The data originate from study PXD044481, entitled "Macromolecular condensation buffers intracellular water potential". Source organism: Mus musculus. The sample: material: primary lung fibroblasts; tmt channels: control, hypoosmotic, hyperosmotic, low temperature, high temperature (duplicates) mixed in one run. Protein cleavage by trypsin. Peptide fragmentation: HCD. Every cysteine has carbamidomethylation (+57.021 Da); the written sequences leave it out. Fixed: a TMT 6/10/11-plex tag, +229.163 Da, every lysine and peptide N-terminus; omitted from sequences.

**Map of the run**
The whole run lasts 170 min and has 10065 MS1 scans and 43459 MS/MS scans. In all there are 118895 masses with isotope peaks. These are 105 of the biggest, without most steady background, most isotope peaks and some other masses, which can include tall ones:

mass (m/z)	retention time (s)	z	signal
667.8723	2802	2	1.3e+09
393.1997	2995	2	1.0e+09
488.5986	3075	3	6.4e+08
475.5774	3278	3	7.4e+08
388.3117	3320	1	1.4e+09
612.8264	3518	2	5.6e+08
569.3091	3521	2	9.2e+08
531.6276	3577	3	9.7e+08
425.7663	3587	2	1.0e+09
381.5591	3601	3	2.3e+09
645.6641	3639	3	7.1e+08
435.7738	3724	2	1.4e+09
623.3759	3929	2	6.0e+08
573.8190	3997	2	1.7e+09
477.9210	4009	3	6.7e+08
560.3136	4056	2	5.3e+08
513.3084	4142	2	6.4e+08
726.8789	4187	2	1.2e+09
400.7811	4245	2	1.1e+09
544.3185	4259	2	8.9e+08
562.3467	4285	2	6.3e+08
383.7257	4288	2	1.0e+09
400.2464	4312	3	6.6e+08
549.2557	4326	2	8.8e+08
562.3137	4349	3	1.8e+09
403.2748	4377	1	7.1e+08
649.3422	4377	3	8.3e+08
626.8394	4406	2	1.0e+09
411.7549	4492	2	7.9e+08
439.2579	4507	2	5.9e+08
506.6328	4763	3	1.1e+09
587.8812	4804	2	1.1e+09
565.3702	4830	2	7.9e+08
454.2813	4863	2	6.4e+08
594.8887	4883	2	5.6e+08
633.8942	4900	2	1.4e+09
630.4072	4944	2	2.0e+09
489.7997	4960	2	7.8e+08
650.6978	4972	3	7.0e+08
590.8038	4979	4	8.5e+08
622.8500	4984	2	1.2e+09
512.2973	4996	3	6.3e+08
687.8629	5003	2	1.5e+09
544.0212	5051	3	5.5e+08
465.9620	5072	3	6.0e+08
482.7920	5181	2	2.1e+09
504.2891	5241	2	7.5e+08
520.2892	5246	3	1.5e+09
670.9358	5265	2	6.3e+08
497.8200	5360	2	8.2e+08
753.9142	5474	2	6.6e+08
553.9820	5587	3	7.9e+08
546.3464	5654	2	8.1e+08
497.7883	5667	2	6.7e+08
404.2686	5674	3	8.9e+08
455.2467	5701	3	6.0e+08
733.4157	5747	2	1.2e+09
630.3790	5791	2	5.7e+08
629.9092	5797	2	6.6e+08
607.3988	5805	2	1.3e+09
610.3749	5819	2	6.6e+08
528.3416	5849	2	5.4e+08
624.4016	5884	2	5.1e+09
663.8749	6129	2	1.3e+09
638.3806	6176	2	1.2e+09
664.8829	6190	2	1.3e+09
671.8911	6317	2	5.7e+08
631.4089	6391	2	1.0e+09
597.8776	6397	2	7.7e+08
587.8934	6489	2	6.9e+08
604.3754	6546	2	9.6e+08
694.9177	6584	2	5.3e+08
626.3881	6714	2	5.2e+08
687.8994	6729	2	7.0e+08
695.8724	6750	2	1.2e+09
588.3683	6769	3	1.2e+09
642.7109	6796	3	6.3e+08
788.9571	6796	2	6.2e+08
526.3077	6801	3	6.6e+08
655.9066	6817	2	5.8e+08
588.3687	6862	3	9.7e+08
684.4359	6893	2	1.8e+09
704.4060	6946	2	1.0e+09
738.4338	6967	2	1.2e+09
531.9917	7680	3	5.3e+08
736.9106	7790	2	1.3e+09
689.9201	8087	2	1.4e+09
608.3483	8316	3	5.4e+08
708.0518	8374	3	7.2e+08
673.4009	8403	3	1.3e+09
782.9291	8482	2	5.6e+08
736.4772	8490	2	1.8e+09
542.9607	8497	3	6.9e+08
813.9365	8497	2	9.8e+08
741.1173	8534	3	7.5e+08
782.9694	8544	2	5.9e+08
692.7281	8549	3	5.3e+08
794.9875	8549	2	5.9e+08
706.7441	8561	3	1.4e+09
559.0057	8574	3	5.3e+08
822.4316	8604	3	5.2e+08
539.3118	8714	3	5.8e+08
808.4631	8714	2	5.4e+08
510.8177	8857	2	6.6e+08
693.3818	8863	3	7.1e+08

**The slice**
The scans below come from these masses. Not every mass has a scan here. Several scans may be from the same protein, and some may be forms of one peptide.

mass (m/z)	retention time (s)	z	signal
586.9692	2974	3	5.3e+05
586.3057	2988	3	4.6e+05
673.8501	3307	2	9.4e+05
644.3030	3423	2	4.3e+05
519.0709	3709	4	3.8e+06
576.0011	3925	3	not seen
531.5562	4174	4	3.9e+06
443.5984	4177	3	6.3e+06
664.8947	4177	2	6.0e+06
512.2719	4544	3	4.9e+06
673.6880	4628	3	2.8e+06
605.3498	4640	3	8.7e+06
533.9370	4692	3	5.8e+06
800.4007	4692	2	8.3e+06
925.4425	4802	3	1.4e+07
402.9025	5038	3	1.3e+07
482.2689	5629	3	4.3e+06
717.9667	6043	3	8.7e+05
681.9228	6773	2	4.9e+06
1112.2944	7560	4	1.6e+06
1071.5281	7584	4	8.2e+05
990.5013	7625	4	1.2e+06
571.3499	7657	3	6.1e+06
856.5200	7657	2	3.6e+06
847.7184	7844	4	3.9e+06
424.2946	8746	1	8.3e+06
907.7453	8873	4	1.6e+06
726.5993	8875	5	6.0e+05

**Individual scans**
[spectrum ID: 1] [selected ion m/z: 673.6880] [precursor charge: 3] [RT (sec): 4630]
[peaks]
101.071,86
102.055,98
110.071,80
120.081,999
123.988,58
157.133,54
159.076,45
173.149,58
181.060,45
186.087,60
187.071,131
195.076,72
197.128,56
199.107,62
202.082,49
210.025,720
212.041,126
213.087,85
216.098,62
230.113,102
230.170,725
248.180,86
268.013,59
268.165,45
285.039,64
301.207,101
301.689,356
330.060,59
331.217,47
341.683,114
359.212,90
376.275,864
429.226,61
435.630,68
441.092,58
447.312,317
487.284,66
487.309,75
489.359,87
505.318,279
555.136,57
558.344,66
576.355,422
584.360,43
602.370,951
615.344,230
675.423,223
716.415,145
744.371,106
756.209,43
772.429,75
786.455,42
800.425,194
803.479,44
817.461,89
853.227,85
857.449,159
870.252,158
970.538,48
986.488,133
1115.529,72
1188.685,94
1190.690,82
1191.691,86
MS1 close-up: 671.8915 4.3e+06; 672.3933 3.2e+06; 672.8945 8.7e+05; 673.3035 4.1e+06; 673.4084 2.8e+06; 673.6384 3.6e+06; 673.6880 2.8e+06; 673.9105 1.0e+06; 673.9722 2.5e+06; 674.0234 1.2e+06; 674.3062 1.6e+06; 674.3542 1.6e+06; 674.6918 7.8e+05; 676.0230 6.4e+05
Sequence: AWQGQGEETQVEAK (high)
Source protein: Adipocyte enhancer-binding protein 1 (Aebp1, Q640N1)
Peak identities:
- y1, 376.28
- cleaved tag, 230.17
- y3, 576.36
- y2, 447.31
- b3, 615.34
- y4, 675.42
- b5, 800.43
- b6, 857.45
- b7, 986.49
- b1, 301.21
- imm(E), 102.06
- imm(Q), 101.07
- a5, 772.43
- b8, 1115.53
- b2, 487.28
- y3-H2O, 558.34
- y5, 803.48
- y5-NH3, 786.46

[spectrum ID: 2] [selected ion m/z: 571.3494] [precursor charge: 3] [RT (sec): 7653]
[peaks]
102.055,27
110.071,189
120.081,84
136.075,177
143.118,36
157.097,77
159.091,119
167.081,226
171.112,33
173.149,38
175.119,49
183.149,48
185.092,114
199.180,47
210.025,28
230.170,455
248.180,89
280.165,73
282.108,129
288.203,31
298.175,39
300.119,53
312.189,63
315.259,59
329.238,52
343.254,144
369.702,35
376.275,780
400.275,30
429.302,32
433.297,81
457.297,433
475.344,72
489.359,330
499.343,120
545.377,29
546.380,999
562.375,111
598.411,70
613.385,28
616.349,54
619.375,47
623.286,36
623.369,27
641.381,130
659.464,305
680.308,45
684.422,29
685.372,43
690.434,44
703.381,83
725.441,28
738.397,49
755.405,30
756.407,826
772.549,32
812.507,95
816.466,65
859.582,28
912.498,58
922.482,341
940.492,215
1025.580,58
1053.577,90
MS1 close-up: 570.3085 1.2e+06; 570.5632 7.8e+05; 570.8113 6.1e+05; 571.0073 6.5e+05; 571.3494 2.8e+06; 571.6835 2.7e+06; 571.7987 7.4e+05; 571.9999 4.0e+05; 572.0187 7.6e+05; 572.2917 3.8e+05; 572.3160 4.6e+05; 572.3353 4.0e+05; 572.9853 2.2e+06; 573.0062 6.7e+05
Sequence: LNPSDPSLIGLK (high)
Source protein: Probable ATP-dependent RNA helicase DDX20 (Ddx20, Q9JJY4)
Peak identities:
- y3, 546.38
- b5, 756.41
- y1, 376.28
- cleaved tag, 230.17
- b2, 457.30
- b7-H2O, 922.48
- y2, 489.36
- y4, 659.46
- internal PS-H2O, 167.08
- b7, 940.49
- b1, 343.25
- b4, 641.38
- internal PSD-H2O, 282.11
- internal PS, 185.09
- b8, 1053.58
- internal PS-CO, 157.10
- internal PSL-H2O, 280.17
- a1, 315.26
- a7, 912.50
- a8, 1025.58
- internal PSD, 300.12
- b5-H2O, 738.40
- y10-H2O++, 619.38
- internal PSL, 298.18
- internal IG-CO, 143.12
- internal IG, 171.11
- a2, 429.30
- y5, 772.55
- a4, 613.39
- y6, 859.58
- b4-H2O, 623.37

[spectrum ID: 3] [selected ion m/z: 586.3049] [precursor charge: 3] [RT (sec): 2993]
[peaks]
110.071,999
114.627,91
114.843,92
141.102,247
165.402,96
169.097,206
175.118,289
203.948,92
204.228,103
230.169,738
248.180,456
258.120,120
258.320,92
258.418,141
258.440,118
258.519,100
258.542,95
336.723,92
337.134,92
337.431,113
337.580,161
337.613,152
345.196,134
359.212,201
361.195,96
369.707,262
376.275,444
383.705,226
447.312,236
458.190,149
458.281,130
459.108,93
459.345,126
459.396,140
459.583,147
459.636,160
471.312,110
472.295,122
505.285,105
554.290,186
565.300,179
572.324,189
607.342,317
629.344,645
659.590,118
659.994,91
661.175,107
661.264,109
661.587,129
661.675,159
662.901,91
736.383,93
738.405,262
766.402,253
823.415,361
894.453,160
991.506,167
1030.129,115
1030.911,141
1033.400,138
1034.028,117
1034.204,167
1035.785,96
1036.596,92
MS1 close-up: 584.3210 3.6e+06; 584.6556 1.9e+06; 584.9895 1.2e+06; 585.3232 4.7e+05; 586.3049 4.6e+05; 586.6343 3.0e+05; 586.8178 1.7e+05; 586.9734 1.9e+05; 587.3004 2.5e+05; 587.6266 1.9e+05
Sequence: DINGHPASECAK (high)
Source protein: A disintegrin and metalloproteinase with thrombospondin motifs 1 (Adamts1, P97857)
Peak identities:
- imm(H), 110.07
- cleaved tag, 230.17
- b4, 629.34
- y1, 376.28
- y5, 823.42
- y3, 607.34
- a5, 738.41
- b5, 766.40
- y2, 447.31
- b5++, 383.71
- b3, 572.32
- y7, 991.51
- y6, 894.45
- b1, 345.20
- b2, 458.28
- y4, 736.38

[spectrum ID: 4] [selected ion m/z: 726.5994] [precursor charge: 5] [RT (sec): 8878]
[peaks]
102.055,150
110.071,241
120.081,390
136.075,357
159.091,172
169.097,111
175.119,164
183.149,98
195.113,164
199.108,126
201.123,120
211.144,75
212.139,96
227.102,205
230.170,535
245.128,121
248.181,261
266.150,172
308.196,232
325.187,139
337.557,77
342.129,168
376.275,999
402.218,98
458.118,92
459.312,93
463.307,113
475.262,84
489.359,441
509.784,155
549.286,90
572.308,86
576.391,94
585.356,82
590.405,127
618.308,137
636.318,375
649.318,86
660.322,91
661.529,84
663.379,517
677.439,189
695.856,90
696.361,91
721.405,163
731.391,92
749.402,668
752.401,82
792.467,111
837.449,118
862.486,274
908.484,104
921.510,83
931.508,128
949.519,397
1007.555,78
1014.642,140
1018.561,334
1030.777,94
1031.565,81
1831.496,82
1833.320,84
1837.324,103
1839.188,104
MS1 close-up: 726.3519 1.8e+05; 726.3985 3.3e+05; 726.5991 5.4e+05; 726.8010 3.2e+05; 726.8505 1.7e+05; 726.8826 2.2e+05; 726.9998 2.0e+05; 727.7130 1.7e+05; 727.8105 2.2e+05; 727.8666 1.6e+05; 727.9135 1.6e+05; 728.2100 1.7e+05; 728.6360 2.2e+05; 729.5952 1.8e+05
Sequence: DGFSLISPPAPFLVDAVTSSAPPLPEDSTLK selected as M+2 (fairly high)
Source protein: Band 4.1-like protein 5 (Epb41l5, Q8BGS1)
Peak identities:
- y1, 376.28
- b5, 749.40
- cleaved tag, 230.17
- y10++, 663.38
- y2, 489.36
- b7, 949.52
- imm(F), 120.08
- b4, 636.32
- y7, 1018.56
- b6, 862.49
- internal PPL, 308.20
- internal PE, 227.10
- y4, 677.44
- internal PPA, 266.15
- internal PED, 342.13
- internal PP, 195.11
- a5, 721.41
- y7++, 509.78
- imm(E), 102.06
- b4-H2O, 618.31
- b7-H2O, 931.51
- y3, 590.41
- internal PE-CO, 199.11
- internal PF, 245.13
- internal SL, 201.12
- y5, 792.47
- internal PA, 169.10
- b2, 402.22
- internal PL-CO, 183.15
- b5-H2O, 731.39
- b3, 549.29
- internal PFLVD, 572.31
- internal PPLPED, 649.32
- y6, 921.51
- internal PL, 211.14

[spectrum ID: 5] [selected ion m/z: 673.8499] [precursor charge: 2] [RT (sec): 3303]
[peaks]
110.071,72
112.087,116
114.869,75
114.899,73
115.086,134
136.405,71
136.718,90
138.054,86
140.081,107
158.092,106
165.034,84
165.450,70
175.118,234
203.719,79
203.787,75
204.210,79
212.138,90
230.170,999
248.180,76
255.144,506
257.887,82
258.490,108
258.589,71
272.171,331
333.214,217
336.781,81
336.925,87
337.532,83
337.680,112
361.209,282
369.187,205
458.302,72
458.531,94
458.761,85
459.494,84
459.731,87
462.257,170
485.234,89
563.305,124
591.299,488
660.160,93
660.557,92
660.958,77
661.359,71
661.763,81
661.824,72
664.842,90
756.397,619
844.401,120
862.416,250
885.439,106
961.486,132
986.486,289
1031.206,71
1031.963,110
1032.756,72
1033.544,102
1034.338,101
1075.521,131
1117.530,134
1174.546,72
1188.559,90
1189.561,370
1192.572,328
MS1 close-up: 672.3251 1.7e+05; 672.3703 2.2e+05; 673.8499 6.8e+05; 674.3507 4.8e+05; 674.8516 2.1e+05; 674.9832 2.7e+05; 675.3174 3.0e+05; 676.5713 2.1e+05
Sequence: MTEPSSVNPR (high)
Source protein: KN motif and ankyrin repeat domain-containing protein 2 (Kank2, Q8BX02)
Peak identities:
- cleaved tag, 230.17
- y7, 756.40
- y2-NH3, 255.14
- b3, 591.30
- y2, 272.17
- y9, 986.49
- b1, 361.21
- b6, 862.42
- y1, 175.12
- a1, 333.21
- y3-NH3, 369.19
- b2, 462.26
- b7, 961.49
- b8, 1075.52
- a3, 563.31
- b6-H2O, 844.40
- imm(R-NH3), 112.09
- y1-NH3, 158.09
- y8, 885.44
- p-H2O++, 664.84
- y9-NH3++, 485.23

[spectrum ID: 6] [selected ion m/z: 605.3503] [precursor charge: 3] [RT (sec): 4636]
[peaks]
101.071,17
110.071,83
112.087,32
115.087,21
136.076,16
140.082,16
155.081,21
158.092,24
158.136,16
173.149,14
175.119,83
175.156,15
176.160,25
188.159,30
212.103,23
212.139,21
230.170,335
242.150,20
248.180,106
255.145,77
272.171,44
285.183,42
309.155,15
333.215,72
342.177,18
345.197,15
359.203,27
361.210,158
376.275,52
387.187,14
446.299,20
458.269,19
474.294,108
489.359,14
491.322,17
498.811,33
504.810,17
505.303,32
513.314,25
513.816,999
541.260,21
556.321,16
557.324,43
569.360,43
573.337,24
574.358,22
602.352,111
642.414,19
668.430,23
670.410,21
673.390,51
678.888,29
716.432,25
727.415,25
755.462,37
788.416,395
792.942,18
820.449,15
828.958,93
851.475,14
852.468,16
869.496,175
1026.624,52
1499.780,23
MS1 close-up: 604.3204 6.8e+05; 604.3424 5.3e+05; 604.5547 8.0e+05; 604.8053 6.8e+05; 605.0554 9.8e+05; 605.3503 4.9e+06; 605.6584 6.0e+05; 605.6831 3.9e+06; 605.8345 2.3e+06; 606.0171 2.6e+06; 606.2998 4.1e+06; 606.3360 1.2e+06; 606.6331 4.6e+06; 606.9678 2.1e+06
Sequence: MLQADPNKVSPR (high)
Source protein: RNA-splicing ligase RtcB homolog (Rtcb, Q99LF4)
Peak identities:
- y7++, 513.82
- b5, 788.42
- cleaved tag, 230.17
- b1, 361.21
- b3, 602.35
- b2, 474.29
- y1, 175.12
- y2-NH3, 255.15
- a1, 333.22
- y7, 1026.62
- b4, 673.39
- y2, 272.17
- internal PNK, 569.36
- internal PNKVS, 755.46
- imm(R-NH3), 112.09
- y7-NH3++, 505.30
- b8++, 678.89
- y3, 359.20
- y11++, 727.42
- y1-NH3, 158.09
- internal PNKV, 668.43
- internal PN, 212.10
- a3, 574.36
- internal LQ, 242.15
- a2, 446.30
- y4, 458.27
- y3-NH3, 342.18
- y7-H2O++, 504.81
- imm(Q), 101.07

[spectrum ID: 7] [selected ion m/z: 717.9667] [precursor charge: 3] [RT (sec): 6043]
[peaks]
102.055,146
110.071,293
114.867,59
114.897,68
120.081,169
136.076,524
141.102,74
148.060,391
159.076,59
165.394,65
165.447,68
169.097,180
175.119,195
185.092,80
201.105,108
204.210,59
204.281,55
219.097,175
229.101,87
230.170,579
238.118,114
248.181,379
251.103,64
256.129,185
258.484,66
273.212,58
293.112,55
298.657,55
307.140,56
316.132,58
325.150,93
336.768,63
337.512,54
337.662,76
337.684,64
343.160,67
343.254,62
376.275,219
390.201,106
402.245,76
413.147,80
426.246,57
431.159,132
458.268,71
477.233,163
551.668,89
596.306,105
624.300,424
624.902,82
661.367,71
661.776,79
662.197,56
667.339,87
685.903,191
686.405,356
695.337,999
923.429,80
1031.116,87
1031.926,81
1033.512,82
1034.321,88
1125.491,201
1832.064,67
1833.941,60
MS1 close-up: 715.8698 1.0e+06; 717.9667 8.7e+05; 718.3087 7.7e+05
Sequence: CSFAPMSDYESPASSSAE (fairly high)
Source protein: KN motif and ankyrin repeat domain-containing protein 2 (Kank2, Q8BX02)
Peak identities:
- b4, 695.34
- cleaved tag, 230.17
- imm(Y), 136.08
- b3, 624.30
- y1, 148.06
- b8, 1125.49
- internal SPA, 256.13
- y2, 219.10
- imm(F), 120.08
- b2, 477.23
- imm(E), 102.06
- internal PMSD, 431.16
- internal SPA-H2O, 238.12
- b1, 390.20
- a3, 596.31
- a4, 667.34
- b6, 923.43
- internal SPAS, 343.16
- internal PMS, 316.13

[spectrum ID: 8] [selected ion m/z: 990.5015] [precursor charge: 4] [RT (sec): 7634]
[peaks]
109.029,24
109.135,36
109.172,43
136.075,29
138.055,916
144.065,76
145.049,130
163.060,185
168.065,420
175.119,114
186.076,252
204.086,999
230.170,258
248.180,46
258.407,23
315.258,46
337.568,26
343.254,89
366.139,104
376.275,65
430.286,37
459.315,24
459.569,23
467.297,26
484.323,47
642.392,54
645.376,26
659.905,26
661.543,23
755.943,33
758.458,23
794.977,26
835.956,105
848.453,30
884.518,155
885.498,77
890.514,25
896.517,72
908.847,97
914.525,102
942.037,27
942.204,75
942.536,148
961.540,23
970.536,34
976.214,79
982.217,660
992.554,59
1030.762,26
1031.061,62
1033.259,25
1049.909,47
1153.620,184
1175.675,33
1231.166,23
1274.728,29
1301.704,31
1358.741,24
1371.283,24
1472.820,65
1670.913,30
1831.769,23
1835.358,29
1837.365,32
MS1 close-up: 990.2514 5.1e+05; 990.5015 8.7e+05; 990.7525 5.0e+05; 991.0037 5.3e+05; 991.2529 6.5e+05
Sequence: ISTNITLVCKPGDLESAPVLR plus an N-glycan near 1216 Da; its composition is open, taking the precursor as the M+1 isotope peak (fairly high)
Source protein: Cation-independent mannose-6-phosphate receptor (Igf2r, Q07113)
Peak identities:
- HexNAc oxonium, 204.09
- HexNAc fragment oxonium, 138.06
- Y1+++, 982.22
- HexNAc-2H2O oxonium, 168.07
- cleaved tag, 230.17
- HexNAc-H2O oxonium, 186.08
- y11, 1153.62
- y8, 884.52
- y1, 175.12
- y13++, 835.96
- HexHexNAc oxonium, 366.14
- Y0+++, 914.53
- b1, 343.25
- y14++, 885.50
- HexNAc fragment oxonium, 144.07
- Y1++, 1472.82
- y16++, 992.55
- y6, 642.39
- Y2+++, 1049.91
- y4, 484.32
- a1, 315.26
- b2, 430.29
- y12++, 755.94
- y13, 1670.91
- y15++, 942.04
- b4, 645.38
- b10++, 794.98
- y4-NH3, 467.30
- Y0++, 1371.28
- b5, 758.46

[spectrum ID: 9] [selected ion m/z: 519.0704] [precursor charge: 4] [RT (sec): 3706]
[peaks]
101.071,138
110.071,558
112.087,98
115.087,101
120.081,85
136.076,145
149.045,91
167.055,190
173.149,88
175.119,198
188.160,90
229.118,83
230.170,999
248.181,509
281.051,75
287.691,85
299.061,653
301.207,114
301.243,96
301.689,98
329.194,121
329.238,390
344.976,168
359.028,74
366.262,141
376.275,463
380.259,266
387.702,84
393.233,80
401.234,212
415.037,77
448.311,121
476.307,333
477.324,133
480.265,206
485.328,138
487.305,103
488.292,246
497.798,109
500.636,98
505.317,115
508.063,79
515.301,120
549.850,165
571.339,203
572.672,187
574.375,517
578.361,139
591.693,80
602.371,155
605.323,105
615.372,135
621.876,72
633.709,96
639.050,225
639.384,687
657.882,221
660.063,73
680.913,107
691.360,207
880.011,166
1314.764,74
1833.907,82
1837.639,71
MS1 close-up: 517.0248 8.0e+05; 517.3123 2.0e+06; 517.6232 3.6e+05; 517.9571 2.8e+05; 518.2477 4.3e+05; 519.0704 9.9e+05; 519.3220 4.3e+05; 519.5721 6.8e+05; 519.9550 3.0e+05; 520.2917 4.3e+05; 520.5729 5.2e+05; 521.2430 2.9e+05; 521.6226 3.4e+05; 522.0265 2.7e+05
Sequence: ATKPLEGSTRPTK (high)
Source protein: Adipocyte enhancer-binding protein 1 (Aebp1, Q640N1)
Peak identities:
- cleaved tag, 230.17
- y3, 574.38
- y1, 376.28
- b3++, 380.26
- y7++, 488.29
- y10++, 657.88
- b6++, 549.85
- b7++, 578.36
- b5++, 485.33
- y2, 477.32
- b1, 301.21
- b10+++, 500.64
- imm(R-NH3), 112.09
- y3++, 287.69
- y12+++, 591.69
- y10, 1314.76
- b8++, 621.88

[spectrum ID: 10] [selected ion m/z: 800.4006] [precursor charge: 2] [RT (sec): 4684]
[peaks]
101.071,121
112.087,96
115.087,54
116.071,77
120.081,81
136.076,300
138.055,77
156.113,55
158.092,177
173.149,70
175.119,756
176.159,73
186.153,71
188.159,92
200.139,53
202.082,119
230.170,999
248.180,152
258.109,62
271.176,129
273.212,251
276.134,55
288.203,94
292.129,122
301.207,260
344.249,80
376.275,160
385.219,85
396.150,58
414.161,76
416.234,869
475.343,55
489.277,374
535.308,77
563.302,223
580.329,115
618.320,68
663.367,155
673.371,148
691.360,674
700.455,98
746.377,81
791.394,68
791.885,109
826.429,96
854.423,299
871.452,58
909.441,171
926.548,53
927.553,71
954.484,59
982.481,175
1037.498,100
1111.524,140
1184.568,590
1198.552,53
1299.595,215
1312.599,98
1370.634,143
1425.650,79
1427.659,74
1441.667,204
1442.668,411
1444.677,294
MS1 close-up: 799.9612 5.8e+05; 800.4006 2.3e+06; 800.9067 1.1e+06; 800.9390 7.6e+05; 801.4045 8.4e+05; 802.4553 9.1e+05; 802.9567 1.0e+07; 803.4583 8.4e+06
Sequence: ADFQYQESNLR (high)
Source protein: Protein FAM76B (Fam76b, Q80XP8)
Peak identities:
- cleaved tag, 230.17
- b2, 416.23
- y1, 175.12
- b4, 691.36
- y9, 1184.57
- y4, 489.28
- imm(Y), 136.08
- b5, 854.42
- b1, 301.21
- a1, 273.21
- b3, 563.30
- y10, 1299.60
- y1-NH3, 158.09
- b6, 982.48
- y7, 909.44
- a4, 663.37
- b7, 1111.52
- y2-NH3, 271.18
- internal QY, 292.13
- imm(Q), 101.07
- internal SN, 202.08
- p-NH3++, 791.89
- y8, 1037.50
- b9, 1312.60
- a5, 826.43
- imm(R-NH3), 112.09
- y2, 288.20
- y3-NH3, 385.22
- y6, 746.38
- imm(F), 120.08
- a3, 535.31
- y5, 618.32
- p-H2O++, 791.39
- internal QE, 258.11
- a6, 954.48
- internal FQ, 276.13
- b8, 1198.55

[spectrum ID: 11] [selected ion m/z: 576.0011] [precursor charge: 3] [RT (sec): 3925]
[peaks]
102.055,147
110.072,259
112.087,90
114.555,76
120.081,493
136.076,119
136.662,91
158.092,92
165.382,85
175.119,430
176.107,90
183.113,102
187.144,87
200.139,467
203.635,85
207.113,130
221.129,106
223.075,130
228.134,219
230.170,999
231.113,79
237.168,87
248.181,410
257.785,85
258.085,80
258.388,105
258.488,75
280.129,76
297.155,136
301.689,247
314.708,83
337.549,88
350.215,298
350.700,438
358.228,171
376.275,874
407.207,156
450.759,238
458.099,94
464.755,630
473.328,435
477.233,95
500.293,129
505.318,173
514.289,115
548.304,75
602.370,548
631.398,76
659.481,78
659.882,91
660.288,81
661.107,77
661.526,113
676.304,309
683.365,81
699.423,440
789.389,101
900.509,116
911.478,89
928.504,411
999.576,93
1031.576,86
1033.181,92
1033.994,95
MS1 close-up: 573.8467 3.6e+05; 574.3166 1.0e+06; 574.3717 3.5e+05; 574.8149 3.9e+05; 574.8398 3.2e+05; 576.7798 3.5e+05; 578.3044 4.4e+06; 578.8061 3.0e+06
Sequence: QRADVEVPPEK (high)
Source protein: Adipocyte enhancer-binding protein 1 (Aebp1, Q640N1)
Peak identities:
- cleaved tag, 230.17
- y1, 376.28
- b6++, 464.76
- y3, 602.37
- y4, 699.42
- b4++, 350.70
- b6, 928.50
- y4++, 350.22
- y3++, 301.69
- y2, 505.32
- b1, 358.23
- imm(E), 102.06
- a6, 900.51
- b7++, 514.29
- imm(R-NH3), 112.09
- b6-NH3, 911.48
- b4-NH3, 683.37

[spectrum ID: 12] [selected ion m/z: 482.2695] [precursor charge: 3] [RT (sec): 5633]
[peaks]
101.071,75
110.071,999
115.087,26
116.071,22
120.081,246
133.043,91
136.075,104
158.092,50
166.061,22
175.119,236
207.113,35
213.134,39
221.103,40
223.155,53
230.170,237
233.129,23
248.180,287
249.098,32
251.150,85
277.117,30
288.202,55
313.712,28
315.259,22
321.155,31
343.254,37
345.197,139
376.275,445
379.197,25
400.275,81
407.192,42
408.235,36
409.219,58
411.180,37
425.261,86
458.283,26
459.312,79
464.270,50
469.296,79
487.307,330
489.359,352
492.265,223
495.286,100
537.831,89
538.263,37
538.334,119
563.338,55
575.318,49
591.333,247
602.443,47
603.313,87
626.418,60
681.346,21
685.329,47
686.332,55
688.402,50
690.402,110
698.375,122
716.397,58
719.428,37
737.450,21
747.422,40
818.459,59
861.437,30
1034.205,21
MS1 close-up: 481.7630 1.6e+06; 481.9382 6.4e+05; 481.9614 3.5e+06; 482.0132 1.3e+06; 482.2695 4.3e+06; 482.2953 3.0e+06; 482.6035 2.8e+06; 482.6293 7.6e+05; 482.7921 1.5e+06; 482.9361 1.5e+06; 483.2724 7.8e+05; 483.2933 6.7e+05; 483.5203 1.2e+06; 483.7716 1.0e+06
Sequence: IGSPYCLHLR (high)
Source protein: Band 4.1-like protein 5 (Epb41l5, Q8BGS1)
Peak identities:
- imm(H), 110.07
- b3, 487.31
- cleaved tag, 230.17
- y1, 175.12
- y5, 698.38
- imm(Y), 136.08
- imm(C(cam)), 133.04
- y3, 425.26
- b2, 400.28
- b3-H2O, 469.30
- a3, 459.31
- y2, 288.20
- y1-NH3, 158.09
- b5, 747.42
- y3++, 213.13
- a5, 719.43
- internal CLH, 411.18
- b1, 343.25
- y3-NH3, 408.24
- y6, 861.44
- a1, 315.26
- y5-NH3, 681.35

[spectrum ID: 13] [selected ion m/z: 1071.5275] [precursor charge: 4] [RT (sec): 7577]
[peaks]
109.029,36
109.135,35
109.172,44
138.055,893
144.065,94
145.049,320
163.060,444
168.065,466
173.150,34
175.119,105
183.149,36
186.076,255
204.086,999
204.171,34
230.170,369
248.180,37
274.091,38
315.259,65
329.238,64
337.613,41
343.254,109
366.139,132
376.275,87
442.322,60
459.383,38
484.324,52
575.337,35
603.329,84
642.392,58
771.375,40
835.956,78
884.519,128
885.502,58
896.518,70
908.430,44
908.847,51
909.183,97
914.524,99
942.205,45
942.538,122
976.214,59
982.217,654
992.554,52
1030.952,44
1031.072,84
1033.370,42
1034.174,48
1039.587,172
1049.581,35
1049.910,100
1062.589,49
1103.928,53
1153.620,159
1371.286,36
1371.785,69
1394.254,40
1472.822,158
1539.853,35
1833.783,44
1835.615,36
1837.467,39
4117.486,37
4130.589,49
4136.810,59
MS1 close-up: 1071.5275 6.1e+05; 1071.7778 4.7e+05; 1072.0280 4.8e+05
Sequence: ISTN(HexNAc2Hex7)ITLVCKPGDLESAPVLR selected as M+1 (fairly high)
Source protein: Cation-independent mannose-6-phosphate receptor (Igf2r, Q07113)
Peak identities:
- HexNAc oxonium, 204.09
- HexNAc fragment oxonium, 138.06
- Y1+++, 982.22
- HexNAc-2H2O oxonium, 168.07
- cleaved tag, 230.17
- HexNAc-H2O oxonium, 186.08
- y11, 1153.62
- Y1++, 1472.82
- HexHexNAc oxonium, 366.14
- y8, 884.52
- b1, 343.25
- y1, 175.12
- Y2+++, 1049.91
- Y0+++, 914.52
- HexNAc fragment oxonium, 144.07
- y13++, 835.96
- Y0++ isotope, 1371.79
- a1, 315.26
- y6, 642.39
- Y3+++, 1103.93
- y16++, 992.55
- y4, 484.32
- Y0++, 1371.29

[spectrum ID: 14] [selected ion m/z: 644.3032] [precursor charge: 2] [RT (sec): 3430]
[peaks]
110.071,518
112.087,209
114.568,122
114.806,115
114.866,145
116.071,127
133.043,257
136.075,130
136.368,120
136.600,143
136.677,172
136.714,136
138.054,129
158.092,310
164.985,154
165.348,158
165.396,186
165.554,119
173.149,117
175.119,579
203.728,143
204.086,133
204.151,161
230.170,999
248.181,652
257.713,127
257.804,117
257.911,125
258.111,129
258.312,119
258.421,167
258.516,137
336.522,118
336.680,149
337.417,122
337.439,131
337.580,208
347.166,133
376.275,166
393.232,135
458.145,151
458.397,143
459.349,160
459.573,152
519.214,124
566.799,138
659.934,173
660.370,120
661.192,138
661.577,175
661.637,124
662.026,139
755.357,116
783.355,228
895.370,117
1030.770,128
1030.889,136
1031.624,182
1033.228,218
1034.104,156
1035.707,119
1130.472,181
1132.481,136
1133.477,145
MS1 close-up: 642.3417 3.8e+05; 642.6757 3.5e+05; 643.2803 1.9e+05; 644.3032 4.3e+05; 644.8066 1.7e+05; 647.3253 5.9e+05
Sequence: YTCEICGR (very low) or YECTICGR (very low)
Peak identities (top candidate):
- cleaved tag, 230.17
- y1, 175.12
- y1-NH3, 158.09
- imm(C(cam)), 133.04
- b4, 783.36
- imm(R-NH3), 112.09
- b1, 393.23
- imm(Y), 136.08
- y7, 895.37
- a4, 755.36

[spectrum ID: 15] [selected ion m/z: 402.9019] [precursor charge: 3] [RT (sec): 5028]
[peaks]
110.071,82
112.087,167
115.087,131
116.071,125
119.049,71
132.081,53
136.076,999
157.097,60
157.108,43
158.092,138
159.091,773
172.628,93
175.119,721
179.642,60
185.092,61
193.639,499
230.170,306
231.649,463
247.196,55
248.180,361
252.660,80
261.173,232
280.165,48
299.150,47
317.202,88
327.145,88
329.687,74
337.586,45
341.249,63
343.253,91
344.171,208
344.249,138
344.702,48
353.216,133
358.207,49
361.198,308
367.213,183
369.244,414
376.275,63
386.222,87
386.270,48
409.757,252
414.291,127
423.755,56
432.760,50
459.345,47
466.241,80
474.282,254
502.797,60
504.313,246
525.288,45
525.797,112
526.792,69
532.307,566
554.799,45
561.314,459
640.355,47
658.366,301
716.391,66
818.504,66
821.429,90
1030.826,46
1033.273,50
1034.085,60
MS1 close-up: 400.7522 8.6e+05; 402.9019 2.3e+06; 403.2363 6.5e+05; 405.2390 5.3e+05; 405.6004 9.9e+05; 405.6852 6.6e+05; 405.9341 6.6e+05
Sequence: RYPSLWR (high)
Source protein: SWI/SNF-related matrix-associated actin-dependent regulator of chromatin subfamily B member 1 (Smarcb1, Q9Z0H3)
Peak identities:
- imm(Y), 136.08
- imm(W), 159.09
- y1, 175.12
- b2-NH3, 532.31
- b1++, 193.64
- y4, 561.31
- y2, 361.20
- cleaved tag, 230.17
- y5, 658.37
- y3, 474.28
- y2-NH3, 344.17
- b4++, 367.21
- imm(R-NH3), 112.09
- y1-NH3, 158.09
- y6, 821.43
- y5++, 329.69
- b4-NH3, 716.39
- internal PS, 185.09
- internal PS-CO, 157.10
- b5++, 423.76
- b4-H2O++, 358.21
- b1, 386.27
- y5-H2O, 640.36
- y1-H2O, 157.11

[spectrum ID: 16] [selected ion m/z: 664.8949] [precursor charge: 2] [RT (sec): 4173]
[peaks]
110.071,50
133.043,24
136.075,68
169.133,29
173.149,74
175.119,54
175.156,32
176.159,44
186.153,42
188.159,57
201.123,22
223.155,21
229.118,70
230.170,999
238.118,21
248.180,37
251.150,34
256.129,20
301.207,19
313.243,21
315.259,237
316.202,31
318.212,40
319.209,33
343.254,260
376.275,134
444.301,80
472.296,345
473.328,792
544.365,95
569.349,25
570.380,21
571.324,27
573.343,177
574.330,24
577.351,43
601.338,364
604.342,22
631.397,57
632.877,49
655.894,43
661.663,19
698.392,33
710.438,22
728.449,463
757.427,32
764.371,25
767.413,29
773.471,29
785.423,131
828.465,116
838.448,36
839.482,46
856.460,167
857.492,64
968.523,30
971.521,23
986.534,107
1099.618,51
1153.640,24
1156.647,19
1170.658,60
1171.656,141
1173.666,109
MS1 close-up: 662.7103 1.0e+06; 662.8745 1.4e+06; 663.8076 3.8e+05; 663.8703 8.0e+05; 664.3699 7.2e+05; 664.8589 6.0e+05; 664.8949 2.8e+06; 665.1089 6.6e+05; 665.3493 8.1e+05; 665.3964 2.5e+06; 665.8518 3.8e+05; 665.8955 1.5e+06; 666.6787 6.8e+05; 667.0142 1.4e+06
Sequence: IEEPSAPK (high)
Source protein: Atrophin-1 (Atn1, O35126)
Peak identities:
- cleaved tag, 230.17
- y2, 473.33
- y5, 728.45
- b3, 601.34
- b2, 472.30
- b1, 343.25
- a1, 315.26
- a3, 573.34
- b6, 856.46
- y1, 376.28
- b5, 785.42
- a6, 828.47
- y7, 986.53
- y3, 544.37
- a2, 444.30
- y6, 857.49
- y4, 631.40
- y6-H2O, 839.48
- p-H2O++, 655.89
- b6-H2O, 838.45
- b4, 698.39
- a5, 757.43
- y4++, 316.20
- y7-H2O, 968.52
- b5-H2O, 767.41
- y5-H2O, 710.44
- internal PSA-H2O, 238.12
- internal PSA, 256.13

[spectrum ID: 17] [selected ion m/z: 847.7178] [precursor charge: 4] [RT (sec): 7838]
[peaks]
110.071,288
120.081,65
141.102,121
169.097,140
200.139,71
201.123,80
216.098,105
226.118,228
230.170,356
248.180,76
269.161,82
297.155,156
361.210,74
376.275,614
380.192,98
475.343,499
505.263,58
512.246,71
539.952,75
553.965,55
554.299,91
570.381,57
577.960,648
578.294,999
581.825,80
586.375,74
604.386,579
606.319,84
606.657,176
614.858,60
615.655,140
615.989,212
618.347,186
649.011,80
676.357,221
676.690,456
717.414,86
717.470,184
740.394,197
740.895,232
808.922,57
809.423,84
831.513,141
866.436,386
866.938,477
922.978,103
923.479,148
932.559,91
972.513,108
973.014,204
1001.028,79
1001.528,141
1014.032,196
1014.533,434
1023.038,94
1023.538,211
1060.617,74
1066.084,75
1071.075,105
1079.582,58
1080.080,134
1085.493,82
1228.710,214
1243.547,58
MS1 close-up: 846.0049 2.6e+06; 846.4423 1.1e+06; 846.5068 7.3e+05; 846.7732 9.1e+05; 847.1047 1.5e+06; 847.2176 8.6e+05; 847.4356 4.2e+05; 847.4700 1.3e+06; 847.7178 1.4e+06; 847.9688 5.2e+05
Sequence: MSGIVTSTRPGYHDIVTIPAGATNIEVK selected as M+2 (high)
Source protein: A disintegrin and metalloproteinase with thrombospondin motifs 1 (Adamts1, P97857)
Peak identities:
- b14+++ isotope, 578.29
- b14+++, 577.96
- y1, 376.28
- y3, 604.39
- y2, 475.34
- b14++ isotope, 866.94
- b17-H2O++ isotope, 1014.53
- b14++, 866.44
- cleaved tag, 230.17
- imm(H), 110.07
- b12++ isotope, 740.90
- internal PAG, 226.12
- y10, 1228.71
- b15+++ isotope, 615.99
- b17++ isotope, 1023.54
- b16++ isotope, 973.01
- b12++, 740.39
- b17-H2O++, 1014.03
- b4, 618.35
- y4, 717.47
- internal PAGA, 297.16
- b15++ isotope, 923.48
- y5, 831.51
- b15+++, 615.66
- internal PA, 169.10
- b18++ isotope, 1080.08
- internal PA-CO, 141.10
- b16++, 972.51
- internal TN, 216.10
- b15++, 922.98
- b17++, 1023.04
- y6, 932.56
- b5, 717.41
- b13++ isotope, 809.42
- internal VT, 201.12
- b9++, 581.83
- y3-H2O, 586.38
- b1, 361.21
- y8, 1060.62
- internal PAGATN, 512.25
- y10++, 614.86
- b18++, 1079.58
- b3, 505.26
- b13++, 808.92

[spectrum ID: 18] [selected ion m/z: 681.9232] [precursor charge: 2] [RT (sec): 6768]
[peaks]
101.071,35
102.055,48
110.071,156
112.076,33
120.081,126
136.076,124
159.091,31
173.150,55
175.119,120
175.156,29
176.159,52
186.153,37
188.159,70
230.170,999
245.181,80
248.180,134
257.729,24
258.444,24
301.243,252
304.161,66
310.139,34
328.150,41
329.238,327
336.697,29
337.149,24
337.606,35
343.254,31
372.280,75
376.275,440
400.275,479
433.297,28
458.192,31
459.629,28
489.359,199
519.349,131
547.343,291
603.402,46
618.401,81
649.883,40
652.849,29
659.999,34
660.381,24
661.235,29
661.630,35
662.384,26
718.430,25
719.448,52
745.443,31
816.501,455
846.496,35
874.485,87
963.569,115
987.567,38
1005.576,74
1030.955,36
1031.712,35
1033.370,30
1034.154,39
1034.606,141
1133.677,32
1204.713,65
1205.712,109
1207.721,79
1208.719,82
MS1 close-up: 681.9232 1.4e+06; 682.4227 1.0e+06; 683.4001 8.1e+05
Sequence: VAFPTEIK (high)
Source protein: UPF0415 protein C7orf25 homolog (Q91WD4)
Peak identities:
- cleaved tag, 230.17
- b2, 400.28
- y5, 816.50
- y1, 376.28
- b1, 329.24
- b3, 547.34
- a1, 301.24
- y2, 489.36
- y7, 1034.61
- a3, 519.35
- imm(F), 120.08
- y6, 963.57
- b6, 874.49
- y3, 618.40
- a2, 372.28
- y4, 719.45
- imm(E), 102.06
- internal PTE, 328.15
- b7, 987.57
- a6, 846.50
- internal PTE-H2O, 310.14
- b5, 745.44

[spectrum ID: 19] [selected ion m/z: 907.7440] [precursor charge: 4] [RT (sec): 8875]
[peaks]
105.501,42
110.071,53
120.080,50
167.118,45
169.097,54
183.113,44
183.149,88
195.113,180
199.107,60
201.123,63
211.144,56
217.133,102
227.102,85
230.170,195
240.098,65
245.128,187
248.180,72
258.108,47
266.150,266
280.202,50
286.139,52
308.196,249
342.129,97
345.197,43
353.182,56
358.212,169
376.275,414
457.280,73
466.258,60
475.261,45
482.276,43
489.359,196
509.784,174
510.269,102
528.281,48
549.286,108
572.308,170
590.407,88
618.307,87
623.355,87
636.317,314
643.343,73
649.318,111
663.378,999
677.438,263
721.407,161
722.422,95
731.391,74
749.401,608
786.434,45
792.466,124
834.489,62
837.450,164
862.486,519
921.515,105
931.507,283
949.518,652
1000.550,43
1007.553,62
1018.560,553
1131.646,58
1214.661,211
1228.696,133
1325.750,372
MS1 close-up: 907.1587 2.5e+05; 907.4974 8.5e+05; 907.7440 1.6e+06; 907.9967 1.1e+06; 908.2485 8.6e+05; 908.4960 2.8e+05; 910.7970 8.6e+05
Sequence: DGFSLISPPAPFLVDAVTSSAPPLPEDSTLK selected as M+1 (high)
Source protein: Band 4.1-like protein 5 (Epb41l5, Q8BGS1)
Peak identities:
- y10++, 663.38
- b7, 949.52
- b5, 749.40
- y7, 1018.56
- b6, 862.49
- y1, 376.28
- y10, 1325.75
- b4, 636.32
- b7-H2O, 931.51
- internal PPA, 266.15
- y4, 677.44
- internal PPL, 308.20
- b10, 1214.66
- y2, 489.36
- cleaved tag, 230.17
- internal PF, 245.13
- internal PP, 195.11
- y7++, 509.78
- internal PFLVD, 572.31
- internal PFL, 358.21
- a5, 721.41
- y9, 1228.70
- y5, 792.47
- internal PPLPED, 649.32
- b3, 549.29
- y6, 921.52
- internal PPAPF, 510.27
- internal PF-CO, 217.13
- internal PED, 342.13
- internal PL-CO, 183.15
- y3, 590.41
- b4-H2O, 618.31
- internal PPAPFL, 623.36
- internal PE, 227.10
- b5-H2O, 731.39
- internal PFLVDA, 643.34
- internal PFLV, 457.28
- internal SL, 201.12
- a6, 834.49
- internal PE-CO, 199.11
- y8, 1131.65
- internal SPPA, 353.18
- internal PL, 211.14
- internal PA, 169.10
- internal VDA, 286.14
- imm(F), 120.08
- internal PP-CO, 167.12
- internal SL-H2O, 183.11
- b1, 345.20
- y7-H2O, 1000.55

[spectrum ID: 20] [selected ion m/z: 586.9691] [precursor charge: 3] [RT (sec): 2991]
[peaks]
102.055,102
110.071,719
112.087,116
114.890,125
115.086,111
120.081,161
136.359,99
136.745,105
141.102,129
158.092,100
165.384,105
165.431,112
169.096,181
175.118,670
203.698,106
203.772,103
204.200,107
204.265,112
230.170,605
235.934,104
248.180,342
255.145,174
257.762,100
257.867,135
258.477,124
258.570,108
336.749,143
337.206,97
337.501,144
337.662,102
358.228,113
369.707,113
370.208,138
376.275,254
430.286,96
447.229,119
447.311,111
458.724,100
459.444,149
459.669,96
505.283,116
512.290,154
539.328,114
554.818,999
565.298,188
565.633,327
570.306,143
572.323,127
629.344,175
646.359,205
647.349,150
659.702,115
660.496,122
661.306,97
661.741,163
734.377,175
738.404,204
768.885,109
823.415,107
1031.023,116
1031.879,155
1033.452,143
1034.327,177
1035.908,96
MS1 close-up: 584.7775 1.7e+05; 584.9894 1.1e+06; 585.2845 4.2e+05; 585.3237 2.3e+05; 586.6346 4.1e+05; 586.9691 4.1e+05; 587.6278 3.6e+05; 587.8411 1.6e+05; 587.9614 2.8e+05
Sequence: DINGHPASECAK selected as M+2 (very low) or QM(ox)EDEKNSFR selected as M+1 (very low)
Source protein: A disintegrin and metalloproteinase with thrombospondin motifs 1 (Adamts1, P97857), if the peptide is right
Peak identities (top candidate):
- imm(H), 110.07
- cleaved tag, 230.17
- y1, 376.28
- b4, 629.34
- b3, 572.32
- y2, 447.31
- y5, 823.42
- imm(E), 102.06
- a2, 430.29

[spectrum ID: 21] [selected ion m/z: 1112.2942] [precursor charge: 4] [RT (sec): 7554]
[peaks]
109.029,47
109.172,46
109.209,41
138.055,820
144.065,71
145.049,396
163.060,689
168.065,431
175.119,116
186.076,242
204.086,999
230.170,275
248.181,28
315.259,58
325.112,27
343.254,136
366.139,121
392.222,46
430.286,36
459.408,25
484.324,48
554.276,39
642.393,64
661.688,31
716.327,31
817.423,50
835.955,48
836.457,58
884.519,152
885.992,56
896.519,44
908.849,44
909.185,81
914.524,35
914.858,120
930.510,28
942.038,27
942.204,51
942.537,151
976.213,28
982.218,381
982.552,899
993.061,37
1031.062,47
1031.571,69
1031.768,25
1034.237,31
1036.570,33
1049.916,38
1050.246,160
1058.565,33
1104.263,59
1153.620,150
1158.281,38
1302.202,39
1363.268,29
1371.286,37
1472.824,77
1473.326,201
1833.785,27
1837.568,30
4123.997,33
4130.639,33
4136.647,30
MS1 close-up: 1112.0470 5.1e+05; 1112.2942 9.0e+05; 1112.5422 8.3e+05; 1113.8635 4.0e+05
Sequence: ISTN(HexNAc2Hex8)ITLVCKPGDLESAPVLR selected as M+2 (fairly high)
Source protein: Cation-independent mannose-6-phosphate receptor (Igf2r, Q07113)
Peak identities:
- HexNAc oxonium, 204.09
- Y1+++ isotope, 982.55
- HexNAc fragment oxonium, 138.06
- HexNAc-2H2O oxonium, 168.07
- Y1+++, 982.22
- cleaved tag, 230.17
- HexNAc-H2O oxonium, 186.08
- Y1++ isotope, 1473.33
- Y2+++ isotope, 1050.25
- y8, 884.52
- y15++ isotope, 942.54
- y11, 1153.62
- b1, 343.25
- HexHexNAc oxonium, 366.14
- Y0+++ isotope, 914.86
- y1, 175.12
- Y1++, 1472.82
- HexNAc fragment oxonium, 144.07
- y6, 642.39
- y13++ isotope, 836.46
- a1, 315.26
- y4, 484.32
- y13++, 835.96
- Y2+++, 1049.92
- Y0++, 1371.29
- b2, 430.29
- Y0+++, 914.52
- y15++, 942.04

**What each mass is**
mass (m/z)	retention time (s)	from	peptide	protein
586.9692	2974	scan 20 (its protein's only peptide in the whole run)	DINGHPASECAK selected as M+2 (only a guess)	Adamts1, if the peptide is right (rests on one peptide)
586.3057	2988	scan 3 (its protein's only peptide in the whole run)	DINGHPASECAK	Adamts1 (rests on one peptide)
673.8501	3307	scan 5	MTEPSSVNPR	Kank2
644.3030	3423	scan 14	YTCEICGR (only a guess)	-
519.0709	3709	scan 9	ATKPLEGSTRPTK	Aebp1
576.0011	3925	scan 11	QRADVEVPPEK	Aebp1
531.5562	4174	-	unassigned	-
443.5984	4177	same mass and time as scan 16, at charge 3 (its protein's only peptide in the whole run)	IEEPSAPK	Atn1 (rests on one peptide)
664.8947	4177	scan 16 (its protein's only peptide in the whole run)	IEEPSAPK	Atn1 (rests on one peptide)
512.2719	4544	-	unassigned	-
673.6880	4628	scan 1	AWQGQGEETQVEAK	Aebp1
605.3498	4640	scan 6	MLQADPNKVSPR	Rtcb
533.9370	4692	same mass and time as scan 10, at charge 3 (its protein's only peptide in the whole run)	ADFQYQESNLR	Fam76b (rests on one peptide)
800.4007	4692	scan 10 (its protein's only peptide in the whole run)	ADFQYQESNLR	Fam76b (rests on one peptide)
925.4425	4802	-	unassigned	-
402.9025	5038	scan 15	RYPSLWR	Smarcb1
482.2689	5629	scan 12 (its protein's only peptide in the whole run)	IGSPYCLHLR	Epb41l5 (rests on one peptide)
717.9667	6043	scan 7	CSFAPMSDYESPASSSAE	Kank2
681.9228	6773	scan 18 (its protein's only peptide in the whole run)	VAFPTEIK	UPF0415 protein C7orf25 homolog (Q91WD4) (rests on one peptide)
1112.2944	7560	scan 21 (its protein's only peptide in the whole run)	ISTN(HexNAc2Hex8)ITLVCKPGDLESAPVLR selected as M+2	Igf2r (rests on one peptide)
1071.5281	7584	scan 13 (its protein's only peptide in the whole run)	ISTN(HexNAc2Hex7)ITLVCKPGDLESAPVLR selected as M+1	Igf2r (rests on one peptide)
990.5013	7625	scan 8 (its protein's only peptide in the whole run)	ISTNITLVCKPGDLESAPVLR, glycosylated (about 1216 Da of glycan, composition uncertain), taking the precursor as the M+1 isotope peak	Igf2r (rests on one peptide)
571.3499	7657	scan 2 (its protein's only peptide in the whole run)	LNPSDPSLIGLK	Ddx20 (rests on one peptide)
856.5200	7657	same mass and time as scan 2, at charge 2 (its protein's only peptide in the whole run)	LNPSDPSLIGLK	Ddx20 (rests on one peptide)
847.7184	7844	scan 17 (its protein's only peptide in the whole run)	MSGIVTSTRPGYHDIVTIPAGATNIEVK selected as M+2	Adamts1 (rests on one peptide)
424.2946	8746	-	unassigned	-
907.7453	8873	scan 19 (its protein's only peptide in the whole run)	DGFSLISPPAPFLVDAVTSSAPPLPEDSTLK selected as M+1	Epb41l5 (rests on one peptide)
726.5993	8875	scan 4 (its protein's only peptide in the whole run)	DGFSLISPPAPFLVDAVTSSAPPLPEDSTLK selected as M+2	Epb41l5 (rests on one peptide)

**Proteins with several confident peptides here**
- Scans 1, 9 and 11: 3 peptides of Adipocyte enhancer-binding protein 1 (Aebp1, Q640N1). These scans cover residues 77-87, 103-115 and 202-215 of its 1128 residues.
- Scans 3 and 17: 2 peptides of A disintegrin and metalloproteinase with thrombospondin motifs 1 (Adamts1, P97857). These scans cover residues 728-755 and 884-895 of its 968 residues. Scan 20 may belong here too.
- Scans 4, 12 and 19: 2 peptides of Band 4.1-like protein 5 (Epb41l5, Q8BGS1). These scans cover residues 110-119 and 692-722 of its 731 residues.
- Scans 5 and 7: 2 peptides of KN motif and ankyrin repeat domain-containing protein 2 (Kank2, Q8BX02). These scans cover residues 420-429 and 825-842 of its 843 residues.